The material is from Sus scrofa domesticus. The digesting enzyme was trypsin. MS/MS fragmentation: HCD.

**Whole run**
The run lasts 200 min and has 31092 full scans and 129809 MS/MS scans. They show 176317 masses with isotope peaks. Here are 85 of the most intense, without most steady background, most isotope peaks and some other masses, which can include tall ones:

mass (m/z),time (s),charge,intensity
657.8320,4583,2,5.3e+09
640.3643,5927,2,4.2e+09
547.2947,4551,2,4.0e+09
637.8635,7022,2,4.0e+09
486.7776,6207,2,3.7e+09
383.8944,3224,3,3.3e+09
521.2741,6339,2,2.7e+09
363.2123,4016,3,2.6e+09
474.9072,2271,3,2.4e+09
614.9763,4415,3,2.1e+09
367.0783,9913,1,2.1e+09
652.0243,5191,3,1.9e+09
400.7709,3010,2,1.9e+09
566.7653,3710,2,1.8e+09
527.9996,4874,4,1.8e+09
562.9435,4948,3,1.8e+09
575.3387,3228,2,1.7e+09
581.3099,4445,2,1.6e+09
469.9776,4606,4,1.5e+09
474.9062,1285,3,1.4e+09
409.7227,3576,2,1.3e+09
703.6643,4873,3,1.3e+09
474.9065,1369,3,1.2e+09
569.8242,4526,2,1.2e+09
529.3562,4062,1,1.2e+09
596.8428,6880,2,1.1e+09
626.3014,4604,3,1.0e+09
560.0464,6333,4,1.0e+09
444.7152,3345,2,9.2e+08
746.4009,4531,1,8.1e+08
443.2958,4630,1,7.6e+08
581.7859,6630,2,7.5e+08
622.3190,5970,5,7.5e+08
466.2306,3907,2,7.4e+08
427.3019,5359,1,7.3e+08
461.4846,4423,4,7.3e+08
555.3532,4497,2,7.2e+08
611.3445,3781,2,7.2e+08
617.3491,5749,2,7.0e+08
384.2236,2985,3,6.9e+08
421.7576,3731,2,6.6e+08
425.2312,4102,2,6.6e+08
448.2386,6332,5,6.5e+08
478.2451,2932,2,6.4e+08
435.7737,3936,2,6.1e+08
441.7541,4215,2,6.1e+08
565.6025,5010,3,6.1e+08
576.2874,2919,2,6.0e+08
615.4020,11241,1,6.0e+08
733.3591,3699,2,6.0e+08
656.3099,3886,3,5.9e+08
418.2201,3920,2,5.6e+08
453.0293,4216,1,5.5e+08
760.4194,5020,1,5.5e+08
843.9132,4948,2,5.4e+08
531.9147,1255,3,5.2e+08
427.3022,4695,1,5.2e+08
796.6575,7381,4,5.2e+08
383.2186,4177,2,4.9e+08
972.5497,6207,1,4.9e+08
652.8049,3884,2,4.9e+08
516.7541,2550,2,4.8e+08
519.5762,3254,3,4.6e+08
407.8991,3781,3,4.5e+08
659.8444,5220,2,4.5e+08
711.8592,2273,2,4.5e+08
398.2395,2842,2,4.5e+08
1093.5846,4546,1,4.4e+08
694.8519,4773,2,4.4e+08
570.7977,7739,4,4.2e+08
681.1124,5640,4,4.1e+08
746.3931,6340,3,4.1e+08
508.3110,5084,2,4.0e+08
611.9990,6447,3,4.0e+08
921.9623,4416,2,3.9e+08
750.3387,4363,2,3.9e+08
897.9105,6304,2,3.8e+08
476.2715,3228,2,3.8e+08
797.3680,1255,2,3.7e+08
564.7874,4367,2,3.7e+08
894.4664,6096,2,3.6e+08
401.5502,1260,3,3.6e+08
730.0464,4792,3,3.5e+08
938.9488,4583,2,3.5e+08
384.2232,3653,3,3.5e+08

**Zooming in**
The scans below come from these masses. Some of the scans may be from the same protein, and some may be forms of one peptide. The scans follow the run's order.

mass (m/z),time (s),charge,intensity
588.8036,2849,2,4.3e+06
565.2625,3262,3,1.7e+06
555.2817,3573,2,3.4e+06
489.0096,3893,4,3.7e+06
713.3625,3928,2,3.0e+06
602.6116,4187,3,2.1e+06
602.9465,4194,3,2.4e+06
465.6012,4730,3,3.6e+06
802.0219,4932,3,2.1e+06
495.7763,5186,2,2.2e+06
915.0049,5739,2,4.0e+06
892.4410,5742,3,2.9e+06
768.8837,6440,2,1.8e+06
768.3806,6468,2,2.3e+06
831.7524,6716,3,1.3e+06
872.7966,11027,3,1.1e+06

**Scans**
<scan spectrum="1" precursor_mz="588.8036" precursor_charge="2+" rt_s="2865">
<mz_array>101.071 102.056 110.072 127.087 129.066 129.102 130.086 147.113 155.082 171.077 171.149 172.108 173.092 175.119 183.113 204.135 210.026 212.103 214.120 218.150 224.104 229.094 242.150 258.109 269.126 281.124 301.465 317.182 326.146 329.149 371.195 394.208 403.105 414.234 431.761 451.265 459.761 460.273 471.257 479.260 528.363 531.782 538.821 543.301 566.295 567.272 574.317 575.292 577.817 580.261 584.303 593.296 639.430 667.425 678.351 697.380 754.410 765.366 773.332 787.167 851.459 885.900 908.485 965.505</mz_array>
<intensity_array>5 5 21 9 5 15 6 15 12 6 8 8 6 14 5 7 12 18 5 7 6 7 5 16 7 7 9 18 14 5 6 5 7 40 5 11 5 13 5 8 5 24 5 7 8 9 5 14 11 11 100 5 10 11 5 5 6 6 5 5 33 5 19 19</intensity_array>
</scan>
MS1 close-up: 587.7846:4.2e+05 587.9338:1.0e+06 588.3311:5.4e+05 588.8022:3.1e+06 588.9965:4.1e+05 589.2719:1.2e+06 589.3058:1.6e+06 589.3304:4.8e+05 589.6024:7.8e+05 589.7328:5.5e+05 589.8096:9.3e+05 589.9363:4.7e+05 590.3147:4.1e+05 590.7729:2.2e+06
Assignments:
147.113 y1
204.135 y2
908.485 y8
965.505 y9
531.782 y10 2+
212.103 b2
269.126 b3
129.102 y1-H2O
130.086 y1-NH3
Interpretation: NPGNLYDKAGK 98%
From: Dolichyl-diphosphooligosaccharide--protein glycosyltransferase subunit STT3B (STT3B, A0A8D0R8H0)

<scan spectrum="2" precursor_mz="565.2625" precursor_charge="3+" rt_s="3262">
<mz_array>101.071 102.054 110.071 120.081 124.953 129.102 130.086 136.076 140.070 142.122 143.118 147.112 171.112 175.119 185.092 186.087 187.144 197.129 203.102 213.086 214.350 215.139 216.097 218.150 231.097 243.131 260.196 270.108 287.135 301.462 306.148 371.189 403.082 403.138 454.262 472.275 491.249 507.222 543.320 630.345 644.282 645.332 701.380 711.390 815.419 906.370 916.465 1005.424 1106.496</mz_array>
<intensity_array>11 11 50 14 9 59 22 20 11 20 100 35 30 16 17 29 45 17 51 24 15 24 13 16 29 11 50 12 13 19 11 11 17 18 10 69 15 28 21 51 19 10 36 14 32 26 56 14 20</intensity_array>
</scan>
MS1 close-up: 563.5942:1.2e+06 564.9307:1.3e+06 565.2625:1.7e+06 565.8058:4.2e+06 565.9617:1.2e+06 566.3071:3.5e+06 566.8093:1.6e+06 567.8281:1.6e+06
Assignments:
147.112 y1
218.150 y2
507.222 y4
644.282 y5
906.370 y7
1106.496 y9
171.112 b2
129.102 y1-H2O
130.086 y1-NH3
143.118 a2
287.135 internal GQT
101.071 Imm-Q
102.054 Imm-E
110.071 Imm-H
120.081 Imm-F
Interpretation: AVTEGQTVDFHC[Carbamidomethyl]EAK picked at isotope +2 99%
From: Lactoperoxidase (PXDN, A0A8D1MJU8)

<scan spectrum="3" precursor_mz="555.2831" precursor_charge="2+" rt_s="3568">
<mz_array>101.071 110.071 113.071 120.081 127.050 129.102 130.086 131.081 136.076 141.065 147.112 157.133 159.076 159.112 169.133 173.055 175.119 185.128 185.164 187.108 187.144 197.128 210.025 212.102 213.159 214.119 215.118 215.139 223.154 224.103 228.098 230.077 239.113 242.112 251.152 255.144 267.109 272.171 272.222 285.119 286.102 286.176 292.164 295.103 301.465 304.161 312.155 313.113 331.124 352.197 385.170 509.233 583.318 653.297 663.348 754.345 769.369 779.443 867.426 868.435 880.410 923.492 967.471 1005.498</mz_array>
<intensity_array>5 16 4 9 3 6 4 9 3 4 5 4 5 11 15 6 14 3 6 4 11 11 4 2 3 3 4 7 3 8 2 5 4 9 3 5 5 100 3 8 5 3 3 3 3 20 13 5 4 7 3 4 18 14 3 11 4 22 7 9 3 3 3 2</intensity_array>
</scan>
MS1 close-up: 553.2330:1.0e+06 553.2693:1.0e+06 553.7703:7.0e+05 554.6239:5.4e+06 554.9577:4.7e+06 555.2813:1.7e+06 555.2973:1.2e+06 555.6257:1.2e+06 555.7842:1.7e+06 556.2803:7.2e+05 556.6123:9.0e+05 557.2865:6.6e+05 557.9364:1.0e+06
Assignments:
175.119 y1
272.171 y2
583.318 y5
292.164 y5 2+
779.443 y7
173.055 b2
230.077 b3
331.124 b4
255.144 y2-NH3
313.113 b4-H2O
509.233 b6-H2O
312.155 internal PVD
Interpretation: GDGTPVPVDPR 99%
From: Lactoperoxidase (PXDN, A0A8D1MJU8)

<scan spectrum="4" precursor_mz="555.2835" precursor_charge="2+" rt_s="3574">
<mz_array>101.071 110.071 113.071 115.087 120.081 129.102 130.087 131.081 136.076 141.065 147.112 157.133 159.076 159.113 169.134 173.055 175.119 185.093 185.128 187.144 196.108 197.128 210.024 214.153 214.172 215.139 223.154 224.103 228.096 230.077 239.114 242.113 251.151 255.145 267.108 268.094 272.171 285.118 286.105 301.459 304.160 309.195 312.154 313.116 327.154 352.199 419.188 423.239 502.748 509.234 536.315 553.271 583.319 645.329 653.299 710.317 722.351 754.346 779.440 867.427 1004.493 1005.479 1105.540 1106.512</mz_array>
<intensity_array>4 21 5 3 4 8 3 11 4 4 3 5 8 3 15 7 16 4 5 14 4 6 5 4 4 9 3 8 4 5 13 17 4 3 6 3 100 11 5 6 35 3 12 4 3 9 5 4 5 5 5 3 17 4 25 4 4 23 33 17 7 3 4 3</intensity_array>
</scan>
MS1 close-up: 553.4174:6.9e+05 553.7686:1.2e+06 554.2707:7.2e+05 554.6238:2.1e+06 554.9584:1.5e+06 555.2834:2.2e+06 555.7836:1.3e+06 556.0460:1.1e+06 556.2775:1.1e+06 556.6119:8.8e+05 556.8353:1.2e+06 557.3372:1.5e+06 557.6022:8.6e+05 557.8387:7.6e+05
Same precursor as scan 3 and at about the same time. The peaks in common include that scan's b2, b3, y1, y2, y5 and y7.
Assignments:
175.119 y1
272.171 y2
583.319 y5
779.440 y7
173.055 b2
230.077 b3
255.145 y2-NH3
313.116 b4-H2O
509.234 b6-H2O
312.154 internal PVD
Interpretation: GDGTPVPVDPR 99%
From: Lactoperoxidase (PXDN, A0A8D1MJU8)

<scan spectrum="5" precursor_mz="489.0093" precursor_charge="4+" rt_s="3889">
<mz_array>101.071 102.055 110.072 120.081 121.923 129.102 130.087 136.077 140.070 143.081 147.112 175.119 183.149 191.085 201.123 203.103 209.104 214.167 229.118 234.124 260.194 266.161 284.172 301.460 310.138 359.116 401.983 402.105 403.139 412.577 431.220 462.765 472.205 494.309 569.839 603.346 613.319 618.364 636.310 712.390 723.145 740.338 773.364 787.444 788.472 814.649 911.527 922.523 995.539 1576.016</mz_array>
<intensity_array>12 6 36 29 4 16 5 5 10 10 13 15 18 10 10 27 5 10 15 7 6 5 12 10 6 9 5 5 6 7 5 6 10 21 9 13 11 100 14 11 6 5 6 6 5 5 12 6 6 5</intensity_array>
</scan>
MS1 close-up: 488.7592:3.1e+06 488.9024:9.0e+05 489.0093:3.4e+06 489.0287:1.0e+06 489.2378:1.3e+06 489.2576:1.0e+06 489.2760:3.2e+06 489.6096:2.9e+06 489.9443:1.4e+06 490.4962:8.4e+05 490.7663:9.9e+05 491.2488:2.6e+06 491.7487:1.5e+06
Assignments:
147.112 y1
284.172 y2
494.309 y4
787.444 y7
462.765 y8 2+
995.539 y9
603.346 y11 2+
229.118 b2
472.205 b4
129.102 y1-H2O
130.087 y1-NH3
266.161 y2-H2O
201.123 a2
613.319 internal PIAHGH
101.071 Imm-Q
102.055 Imm-E
110.072 Imm-H
120.081 Imm-F
Interpretation: LDENFQPIAHGHVPLHK picked at isotope +1 99%
From: Lactoperoxidase (PXDN, A0A8D1MJU8)

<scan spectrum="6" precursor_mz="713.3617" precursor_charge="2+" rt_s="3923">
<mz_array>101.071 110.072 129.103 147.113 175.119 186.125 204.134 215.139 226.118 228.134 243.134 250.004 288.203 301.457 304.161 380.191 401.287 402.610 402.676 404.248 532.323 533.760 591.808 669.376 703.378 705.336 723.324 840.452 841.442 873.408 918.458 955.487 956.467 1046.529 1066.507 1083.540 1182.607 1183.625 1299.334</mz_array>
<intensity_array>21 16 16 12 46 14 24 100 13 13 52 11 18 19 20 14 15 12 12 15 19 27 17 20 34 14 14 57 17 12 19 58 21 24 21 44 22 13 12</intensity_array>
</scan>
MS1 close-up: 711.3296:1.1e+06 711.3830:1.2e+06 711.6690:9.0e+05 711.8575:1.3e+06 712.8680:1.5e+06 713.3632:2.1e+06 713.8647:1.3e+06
Assignments:
147.113 y1
204.134 y2
404.248 y4
703.378 y7
918.458 y10
1046.529 y12
380.191 b4
129.103 y1-H2O
186.125 y2-H2O
705.336 b9-H2O
873.408 b11-H2O
101.071 Imm-Q
Interpretation: PGPQGAGGTPAMSLGK 90%
From: Cdc42 effector protein 1 (A0A481CFM3)

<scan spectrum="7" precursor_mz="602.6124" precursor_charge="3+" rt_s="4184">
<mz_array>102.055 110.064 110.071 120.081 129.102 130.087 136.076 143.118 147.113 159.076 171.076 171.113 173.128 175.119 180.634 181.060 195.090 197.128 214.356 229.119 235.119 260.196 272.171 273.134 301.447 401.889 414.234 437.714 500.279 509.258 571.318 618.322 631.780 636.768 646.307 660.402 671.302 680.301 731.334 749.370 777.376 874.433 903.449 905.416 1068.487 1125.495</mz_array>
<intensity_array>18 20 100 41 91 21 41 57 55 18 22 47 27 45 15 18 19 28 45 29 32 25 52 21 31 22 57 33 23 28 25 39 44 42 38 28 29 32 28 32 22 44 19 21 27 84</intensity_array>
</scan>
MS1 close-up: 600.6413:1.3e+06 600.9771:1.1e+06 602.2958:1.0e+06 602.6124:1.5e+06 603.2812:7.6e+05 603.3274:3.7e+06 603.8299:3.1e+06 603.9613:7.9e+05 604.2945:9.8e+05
Assignments:
175.119 y1
272.171 y2
500.279 y4
571.318 y5
905.416 y8
1068.487 y9
1125.495 y10
631.780 y11 2+
680.301 y12 2+
171.113 b2
671.302 y12-H2O 2+
143.118 a2
197.128 internal VP
229.119 internal EV
235.119 internal PH
102.055 Imm-E
110.071 Imm-H
120.081 Imm-F
136.076 Imm-Y
Interpretation: VAEFPHGYSSC[Carbamidomethyl]AEVPR 99%
From: Lactoperoxidase (PXDN, A0A8D1MJU8)

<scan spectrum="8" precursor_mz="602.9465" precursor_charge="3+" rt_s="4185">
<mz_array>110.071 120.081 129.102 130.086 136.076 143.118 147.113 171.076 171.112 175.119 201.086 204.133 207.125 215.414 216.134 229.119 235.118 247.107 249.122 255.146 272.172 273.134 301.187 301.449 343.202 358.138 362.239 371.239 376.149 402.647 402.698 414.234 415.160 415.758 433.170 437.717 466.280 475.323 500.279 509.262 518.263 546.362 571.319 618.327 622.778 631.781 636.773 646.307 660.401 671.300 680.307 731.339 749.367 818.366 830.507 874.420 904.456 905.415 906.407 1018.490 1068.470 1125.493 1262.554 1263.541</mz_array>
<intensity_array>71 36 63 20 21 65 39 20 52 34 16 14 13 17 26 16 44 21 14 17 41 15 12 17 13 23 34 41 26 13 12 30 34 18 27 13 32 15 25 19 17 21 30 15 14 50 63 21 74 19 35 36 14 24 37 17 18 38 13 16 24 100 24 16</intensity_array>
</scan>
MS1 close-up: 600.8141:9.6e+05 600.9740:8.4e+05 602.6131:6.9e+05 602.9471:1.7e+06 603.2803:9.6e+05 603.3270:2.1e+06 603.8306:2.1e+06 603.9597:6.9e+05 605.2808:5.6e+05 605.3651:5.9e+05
Assignments:
175.119 y1
272.172 y2
371.239 y3
500.279 y4
571.319 y5
731.339 y6
818.366 y7
905.415 y8
1068.470 y9
1125.493 y10
1262.554 y11
631.781 y11 2+
680.307 y12 2+
171.112 b2
255.146 y2-NH3
622.778 y11-H2O 2+
671.300 y12-H2O 2+
143.118 a2
201.086 internal AE
207.125 internal PH-CO
229.119 internal EV
235.118 internal PH
110.071 Imm-H
120.081 Imm-F
136.076 Imm-Y
Interpretation: VAEFPHGYSSC[Carbamidomethyl]AEVPR picked at isotope +1 99%
From: Lactoperoxidase (PXDN, A0A8D1MJU8)

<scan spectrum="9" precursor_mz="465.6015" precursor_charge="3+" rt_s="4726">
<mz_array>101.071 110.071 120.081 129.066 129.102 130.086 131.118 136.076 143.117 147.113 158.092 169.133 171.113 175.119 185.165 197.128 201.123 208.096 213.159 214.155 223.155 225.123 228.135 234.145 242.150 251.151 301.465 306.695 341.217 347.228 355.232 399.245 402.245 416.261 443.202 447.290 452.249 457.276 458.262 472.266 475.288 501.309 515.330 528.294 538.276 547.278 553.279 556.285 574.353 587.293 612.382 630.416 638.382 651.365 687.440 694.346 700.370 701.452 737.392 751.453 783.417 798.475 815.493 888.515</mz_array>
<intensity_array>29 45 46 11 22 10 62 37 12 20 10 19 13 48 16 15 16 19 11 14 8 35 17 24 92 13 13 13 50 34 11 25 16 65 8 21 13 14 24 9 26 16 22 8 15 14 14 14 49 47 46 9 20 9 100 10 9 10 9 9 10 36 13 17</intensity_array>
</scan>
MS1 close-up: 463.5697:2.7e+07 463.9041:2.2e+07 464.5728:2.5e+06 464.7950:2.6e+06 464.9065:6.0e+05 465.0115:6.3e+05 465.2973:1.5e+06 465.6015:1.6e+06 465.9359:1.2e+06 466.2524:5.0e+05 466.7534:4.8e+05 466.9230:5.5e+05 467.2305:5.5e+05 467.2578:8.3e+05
Assignments:
175.119 y1
416.261 y3
515.330 y4
612.382 y5
306.695 y5 2+
443.202 b4
556.285 b5
783.417 b7
158.092 y1-NH3
538.276 b5-H2O
651.365 b6-H2O
528.294 a5
341.217 internal LIN
101.071 Imm-Q
110.071 Imm-H
120.081 Imm-F
Interpretation: FGHTLINPVLQR 99%
From: Lactoperoxidase (PXDN, A0A8D1MJU8)

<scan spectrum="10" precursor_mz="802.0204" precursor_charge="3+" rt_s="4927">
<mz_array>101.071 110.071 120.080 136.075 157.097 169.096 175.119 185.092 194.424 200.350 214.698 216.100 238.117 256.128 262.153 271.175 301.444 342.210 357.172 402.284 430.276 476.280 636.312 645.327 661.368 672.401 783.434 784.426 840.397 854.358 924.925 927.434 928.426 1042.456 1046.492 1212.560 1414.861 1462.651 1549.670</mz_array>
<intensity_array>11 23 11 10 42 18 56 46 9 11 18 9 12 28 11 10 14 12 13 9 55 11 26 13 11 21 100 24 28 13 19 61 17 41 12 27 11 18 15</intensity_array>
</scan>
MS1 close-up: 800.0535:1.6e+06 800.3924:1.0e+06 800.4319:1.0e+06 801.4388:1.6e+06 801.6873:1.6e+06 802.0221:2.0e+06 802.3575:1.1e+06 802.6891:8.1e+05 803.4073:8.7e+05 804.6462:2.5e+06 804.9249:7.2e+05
Assignments:
175.119 y1
262.153 y2
476.280 y4
636.312 y5
840.397 y7
927.434 y8
1042.456 y9
1212.560 y11
1462.651 y13
1549.670 y14
185.092 b2
256.128 b3
357.172 b4
854.358 b9
238.117 b3-H2O
157.097 a2
169.096 internal PA
110.071 Imm-H
120.080 Imm-F
136.075 Imm-Y
Interpretation: SPATSTDGHSSYGLDSGFC[Carbamidomethyl]TISR picked at isotope +1 99%
From: Cdc42 effector protein 1 (A0A481CFM3)

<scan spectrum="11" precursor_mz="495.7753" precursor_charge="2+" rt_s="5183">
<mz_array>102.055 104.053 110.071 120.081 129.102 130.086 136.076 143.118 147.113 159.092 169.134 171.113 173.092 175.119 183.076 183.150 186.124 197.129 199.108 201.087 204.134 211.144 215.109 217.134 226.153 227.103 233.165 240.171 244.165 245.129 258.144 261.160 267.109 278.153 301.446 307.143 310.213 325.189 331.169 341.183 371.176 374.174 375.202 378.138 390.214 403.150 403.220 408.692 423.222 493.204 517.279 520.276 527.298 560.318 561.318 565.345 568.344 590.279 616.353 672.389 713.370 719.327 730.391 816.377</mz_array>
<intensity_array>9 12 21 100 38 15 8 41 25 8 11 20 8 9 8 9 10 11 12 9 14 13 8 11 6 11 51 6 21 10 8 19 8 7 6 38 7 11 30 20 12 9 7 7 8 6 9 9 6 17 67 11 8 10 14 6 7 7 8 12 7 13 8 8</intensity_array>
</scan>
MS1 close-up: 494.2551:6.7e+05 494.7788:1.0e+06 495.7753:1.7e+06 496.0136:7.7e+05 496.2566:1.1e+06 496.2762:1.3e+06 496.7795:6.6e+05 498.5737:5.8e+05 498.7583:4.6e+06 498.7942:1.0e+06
Assignments:
147.113 y1
307.143 y2
517.279 y4
616.353 y5
730.391 y6
261.160 b2
375.202 b3
129.102 y1-H2O
130.086 y1-NH3
713.370 y6-NH3
233.165 a2
310.213 internal VPL
371.176 internal PLC[Carbamidomethyl]
120.081 Imm-F
Interpretation: FLNVPLC[Carbamidomethyl]K 95%
From: Folate receptor beta (A0A4X1V0D5)

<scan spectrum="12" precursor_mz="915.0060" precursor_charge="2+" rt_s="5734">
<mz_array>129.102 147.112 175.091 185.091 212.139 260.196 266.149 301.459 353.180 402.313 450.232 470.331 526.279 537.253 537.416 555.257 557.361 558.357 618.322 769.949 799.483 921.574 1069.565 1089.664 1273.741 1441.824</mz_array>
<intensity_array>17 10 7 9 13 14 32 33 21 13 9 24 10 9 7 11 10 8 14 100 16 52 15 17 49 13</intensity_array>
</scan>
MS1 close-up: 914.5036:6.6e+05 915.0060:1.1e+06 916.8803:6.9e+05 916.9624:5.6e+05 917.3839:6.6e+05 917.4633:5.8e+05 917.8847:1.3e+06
Assignments:
147.112 y1
260.196 y2
470.331 y4
557.361 y5
921.574 y9
1089.664 y11
1273.741 y13
1441.824 y15
769.949 y16 2+
555.257 b6
129.102 y1-H2O
537.253 b6-H2O
175.091 a2
185.091 internal SP
266.149 internal PPA
353.180 internal ASPP
450.232 internal PPAPS
Interpretation: MASPPAPSPAPPAVSPIIK picked at isotope +1 99%
From: Cdc42 effector protein 1 (A0A481CFM3)

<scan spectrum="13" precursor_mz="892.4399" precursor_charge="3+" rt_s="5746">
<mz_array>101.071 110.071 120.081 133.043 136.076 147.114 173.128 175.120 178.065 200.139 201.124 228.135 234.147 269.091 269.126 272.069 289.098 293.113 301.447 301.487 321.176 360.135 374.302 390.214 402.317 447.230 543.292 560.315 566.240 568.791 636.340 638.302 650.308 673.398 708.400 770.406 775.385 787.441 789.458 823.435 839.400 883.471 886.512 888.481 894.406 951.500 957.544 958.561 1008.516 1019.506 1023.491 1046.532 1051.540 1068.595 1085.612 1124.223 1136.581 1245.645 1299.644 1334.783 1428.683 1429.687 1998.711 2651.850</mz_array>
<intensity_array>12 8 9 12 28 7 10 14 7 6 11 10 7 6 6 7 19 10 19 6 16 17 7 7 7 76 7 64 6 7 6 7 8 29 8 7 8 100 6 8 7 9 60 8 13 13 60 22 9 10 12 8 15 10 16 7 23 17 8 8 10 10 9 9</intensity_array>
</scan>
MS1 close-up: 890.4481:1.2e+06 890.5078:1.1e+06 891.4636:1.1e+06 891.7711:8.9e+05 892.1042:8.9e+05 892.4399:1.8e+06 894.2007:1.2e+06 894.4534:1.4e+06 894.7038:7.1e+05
Assignments:
175.120 y1
390.214 y3
447.230 y4
560.315 y5
673.398 y6
787.441 y7
886.512 y8
957.544 y9
1085.612 y10
1245.645 y11
201.124 b2
708.400 b7
823.435 b8
951.500 b9
1008.516 b10
1136.581 b11
568.791 b11 2+
1299.644 b12
650.308 b12 2+
1428.683 b13
894.406 b16 2+
543.292 y5-NH3
770.406 y7-NH3
1068.595 y10-NH3
173.128 a2
200.139 internal NI-CO
228.135 internal NI
289.098 internal C[Carbamidomethyl]Q
293.113 internal YE
360.135 internal C[Carbamidomethyl]QA
101.071 Imm-Q
110.071 Imm-H
133.043 Imm-C(cam)
136.076 Imm-Y
1429.687 b13 isotope
Interpretation: ISSVALHDQGQYEC[Carbamidomethyl]QAVNIIGSQR picked at isotope +2 99%
From: Lactoperoxidase (PXDN, A0A8D1MJU8)

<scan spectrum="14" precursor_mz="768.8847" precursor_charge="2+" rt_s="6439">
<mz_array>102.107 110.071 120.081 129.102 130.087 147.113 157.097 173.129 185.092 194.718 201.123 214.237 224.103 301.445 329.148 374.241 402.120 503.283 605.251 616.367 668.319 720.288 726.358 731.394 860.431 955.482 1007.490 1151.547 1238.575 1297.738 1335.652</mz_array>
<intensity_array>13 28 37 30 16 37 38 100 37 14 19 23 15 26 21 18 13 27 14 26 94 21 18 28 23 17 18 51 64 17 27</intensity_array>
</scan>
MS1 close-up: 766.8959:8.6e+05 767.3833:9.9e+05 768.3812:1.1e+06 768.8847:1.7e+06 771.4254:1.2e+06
Assignments:
147.113 y1
374.241 y3
503.283 y4
616.367 y5
731.394 y6
860.431 y7
1007.490 y8
1151.547 y10
1238.575 y11
1335.652 y12
668.319 y12 2+
201.123 b2
129.102 y1-H2O
130.087 y1-NH3
173.129 a2
157.097 internal PS-CO
185.092 internal PS
329.148 internal PSGS
120.081 Imm-F
Interpretation: SIPSGSFEDLENLK picked at isotope +1 99%
From: Lactoperoxidase (PXDN, A0A8D1MJU8)

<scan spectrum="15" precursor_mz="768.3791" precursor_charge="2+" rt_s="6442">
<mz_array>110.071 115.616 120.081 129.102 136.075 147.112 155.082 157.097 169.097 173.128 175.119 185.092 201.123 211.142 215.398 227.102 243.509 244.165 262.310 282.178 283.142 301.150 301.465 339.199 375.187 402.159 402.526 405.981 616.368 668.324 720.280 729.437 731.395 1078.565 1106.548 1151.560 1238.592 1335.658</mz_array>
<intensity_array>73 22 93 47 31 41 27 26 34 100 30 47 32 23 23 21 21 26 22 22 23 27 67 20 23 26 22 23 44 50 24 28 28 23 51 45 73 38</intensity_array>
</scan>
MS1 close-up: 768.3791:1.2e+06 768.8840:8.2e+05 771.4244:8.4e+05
Assignments:
147.112 y1
616.368 y5
731.395 y6
1151.560 y10
1238.592 y11
1335.658 y12
668.324 y12 2+
201.123 b2
129.102 y1-H2O
173.128 a2
120.081 Imm-F
Interpretation: SIPSGSFEDLENLK 90%
From: Lactoperoxidase (PXDN, A0A8D1MJU8)

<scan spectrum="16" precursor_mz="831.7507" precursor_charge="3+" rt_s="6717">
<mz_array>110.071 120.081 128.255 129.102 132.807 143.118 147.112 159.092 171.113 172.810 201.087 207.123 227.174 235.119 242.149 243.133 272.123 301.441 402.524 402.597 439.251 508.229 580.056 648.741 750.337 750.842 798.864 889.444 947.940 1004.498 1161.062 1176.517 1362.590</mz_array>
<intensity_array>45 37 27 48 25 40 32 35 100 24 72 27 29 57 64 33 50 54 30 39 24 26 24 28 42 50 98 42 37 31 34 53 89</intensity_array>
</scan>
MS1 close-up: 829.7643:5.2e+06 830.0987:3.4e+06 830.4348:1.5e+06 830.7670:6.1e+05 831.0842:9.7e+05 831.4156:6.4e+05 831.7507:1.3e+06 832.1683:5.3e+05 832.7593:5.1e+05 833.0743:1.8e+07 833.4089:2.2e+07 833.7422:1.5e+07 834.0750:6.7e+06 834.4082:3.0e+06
Assignments:
889.444 y7
1004.498 y8
1176.517 y10
1362.590 y11
750.337 y12 2+
798.864 y13 2+
947.940 y16 2+
1161.062 y20 2+
171.113 b2
242.149 b3
143.118 a2
201.087 internal AE
207.123 internal PH-CO
227.174 internal LL
235.119 internal PH
243.133 internal EL
272.123 internal AAE
110.071 Imm-H
159.092 Imm-W
750.842 y12 2+ isotope
Interpretation: VAAELLALNPHWDGDTIYHEAR picked at isotope +2 90%
From: Lactoperoxidase (PXDN, A0A8D1MJU8)

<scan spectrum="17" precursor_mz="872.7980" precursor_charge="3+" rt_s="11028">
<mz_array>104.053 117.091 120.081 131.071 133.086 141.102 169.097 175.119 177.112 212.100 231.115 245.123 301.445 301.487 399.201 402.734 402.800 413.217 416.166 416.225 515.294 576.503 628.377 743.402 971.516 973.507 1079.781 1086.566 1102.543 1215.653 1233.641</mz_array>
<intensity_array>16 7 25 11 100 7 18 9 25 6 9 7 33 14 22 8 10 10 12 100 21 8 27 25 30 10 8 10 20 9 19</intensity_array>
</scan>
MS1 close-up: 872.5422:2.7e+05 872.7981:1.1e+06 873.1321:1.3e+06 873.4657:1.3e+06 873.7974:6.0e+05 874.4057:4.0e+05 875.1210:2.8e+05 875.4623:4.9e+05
Assignments:
175.119 y1
416.225 y4
515.294 y5
628.377 y6
743.402 y7
971.516 y9
1102.543 y10
1215.653 y11
973.507 b9
1086.566 b10
1233.641 b11
245.123 y2-NH3
399.201 y4-NH3
141.102 internal PA-CO
169.097 internal PA
231.115 internal MV
104.053 Imm-M
120.081 Imm-F
Interpretation: LYGSPLNIDLFPALMVEDLVPGSR 90%
From: Lactoperoxidase (PXDN, A0A8D1MJU8)

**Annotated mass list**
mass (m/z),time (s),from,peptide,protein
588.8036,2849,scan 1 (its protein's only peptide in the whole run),NPGNLYDKAGK,STT3B (rests on one peptide)
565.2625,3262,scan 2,AVTEGQTVDFHC[Carbamidomethyl]EAK picked at isotope +2,PXDN
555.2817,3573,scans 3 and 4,GDGTPVPVDPR,PXDN
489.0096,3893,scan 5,LDENFQPIAHGHVPLHK picked at isotope +1,PXDN
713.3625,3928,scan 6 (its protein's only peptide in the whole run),PGPQGAGGTPAMSLGK,Cdc42 effector protein 1 (A0A481CFM3) (rests on one peptide)
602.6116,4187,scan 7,VAEFPHGYSSC[Carbamidomethyl]AEVPR,PXDN
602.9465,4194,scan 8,VAEFPHGYSSC[Carbamidomethyl]AEVPR picked at isotope +1,PXDN
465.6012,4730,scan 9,FGHTLINPVLQR,PXDN
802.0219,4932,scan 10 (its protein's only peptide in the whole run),SPATSTDGHSSYGLDSGFC[Carbamidomethyl]TISR picked at isotope +1,Cdc42 effector protein 1 (A0A481CFM3) (rests on one peptide)
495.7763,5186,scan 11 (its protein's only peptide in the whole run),FLNVPLC[Carbamidomethyl]K,Folate receptor beta (A0A4X1V0D5) (rests on one peptide)
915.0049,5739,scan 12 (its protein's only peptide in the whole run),MASPPAPSPAPPAVSPIIK picked at isotope +1,Cdc42 effector protein 1 (A0A481CFM3) (rests on one peptide)
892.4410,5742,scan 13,ISSVALHDQGQYEC[Carbamidomethyl]QAVNIIGSQR picked at isotope +2,PXDN
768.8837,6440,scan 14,SIPSGSFEDLENLK picked at isotope +1,PXDN
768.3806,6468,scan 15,SIPSGSFEDLENLK,PXDN
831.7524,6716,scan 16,VAAELLALNPHWDGDTIYHEAR picked at isotope +2,PXDN
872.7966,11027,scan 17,LYGSPLNIDLFPALMVEDLVPGSR,PXDN

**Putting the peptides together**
- Scans 2, 3, 4, 5, 7, 8, 9, 13, 14, 15, 16 and 17: 9 peptides of Lactoperoxidase (PXDN, A0A8D1MJU8). These scans cover residues 150-163, 428-438, 493-507, 539-562, 1048-1069, 1122-1150, 1254-1277 and 1341-1356 of its 1529 residues.
- Scans 6, 10 and 12: 3 peptides of Cdc42 effector protein 1 (A0A481CFM3). These scans cover residues 2-17, 99-117 and 143-165 of its 383 residues.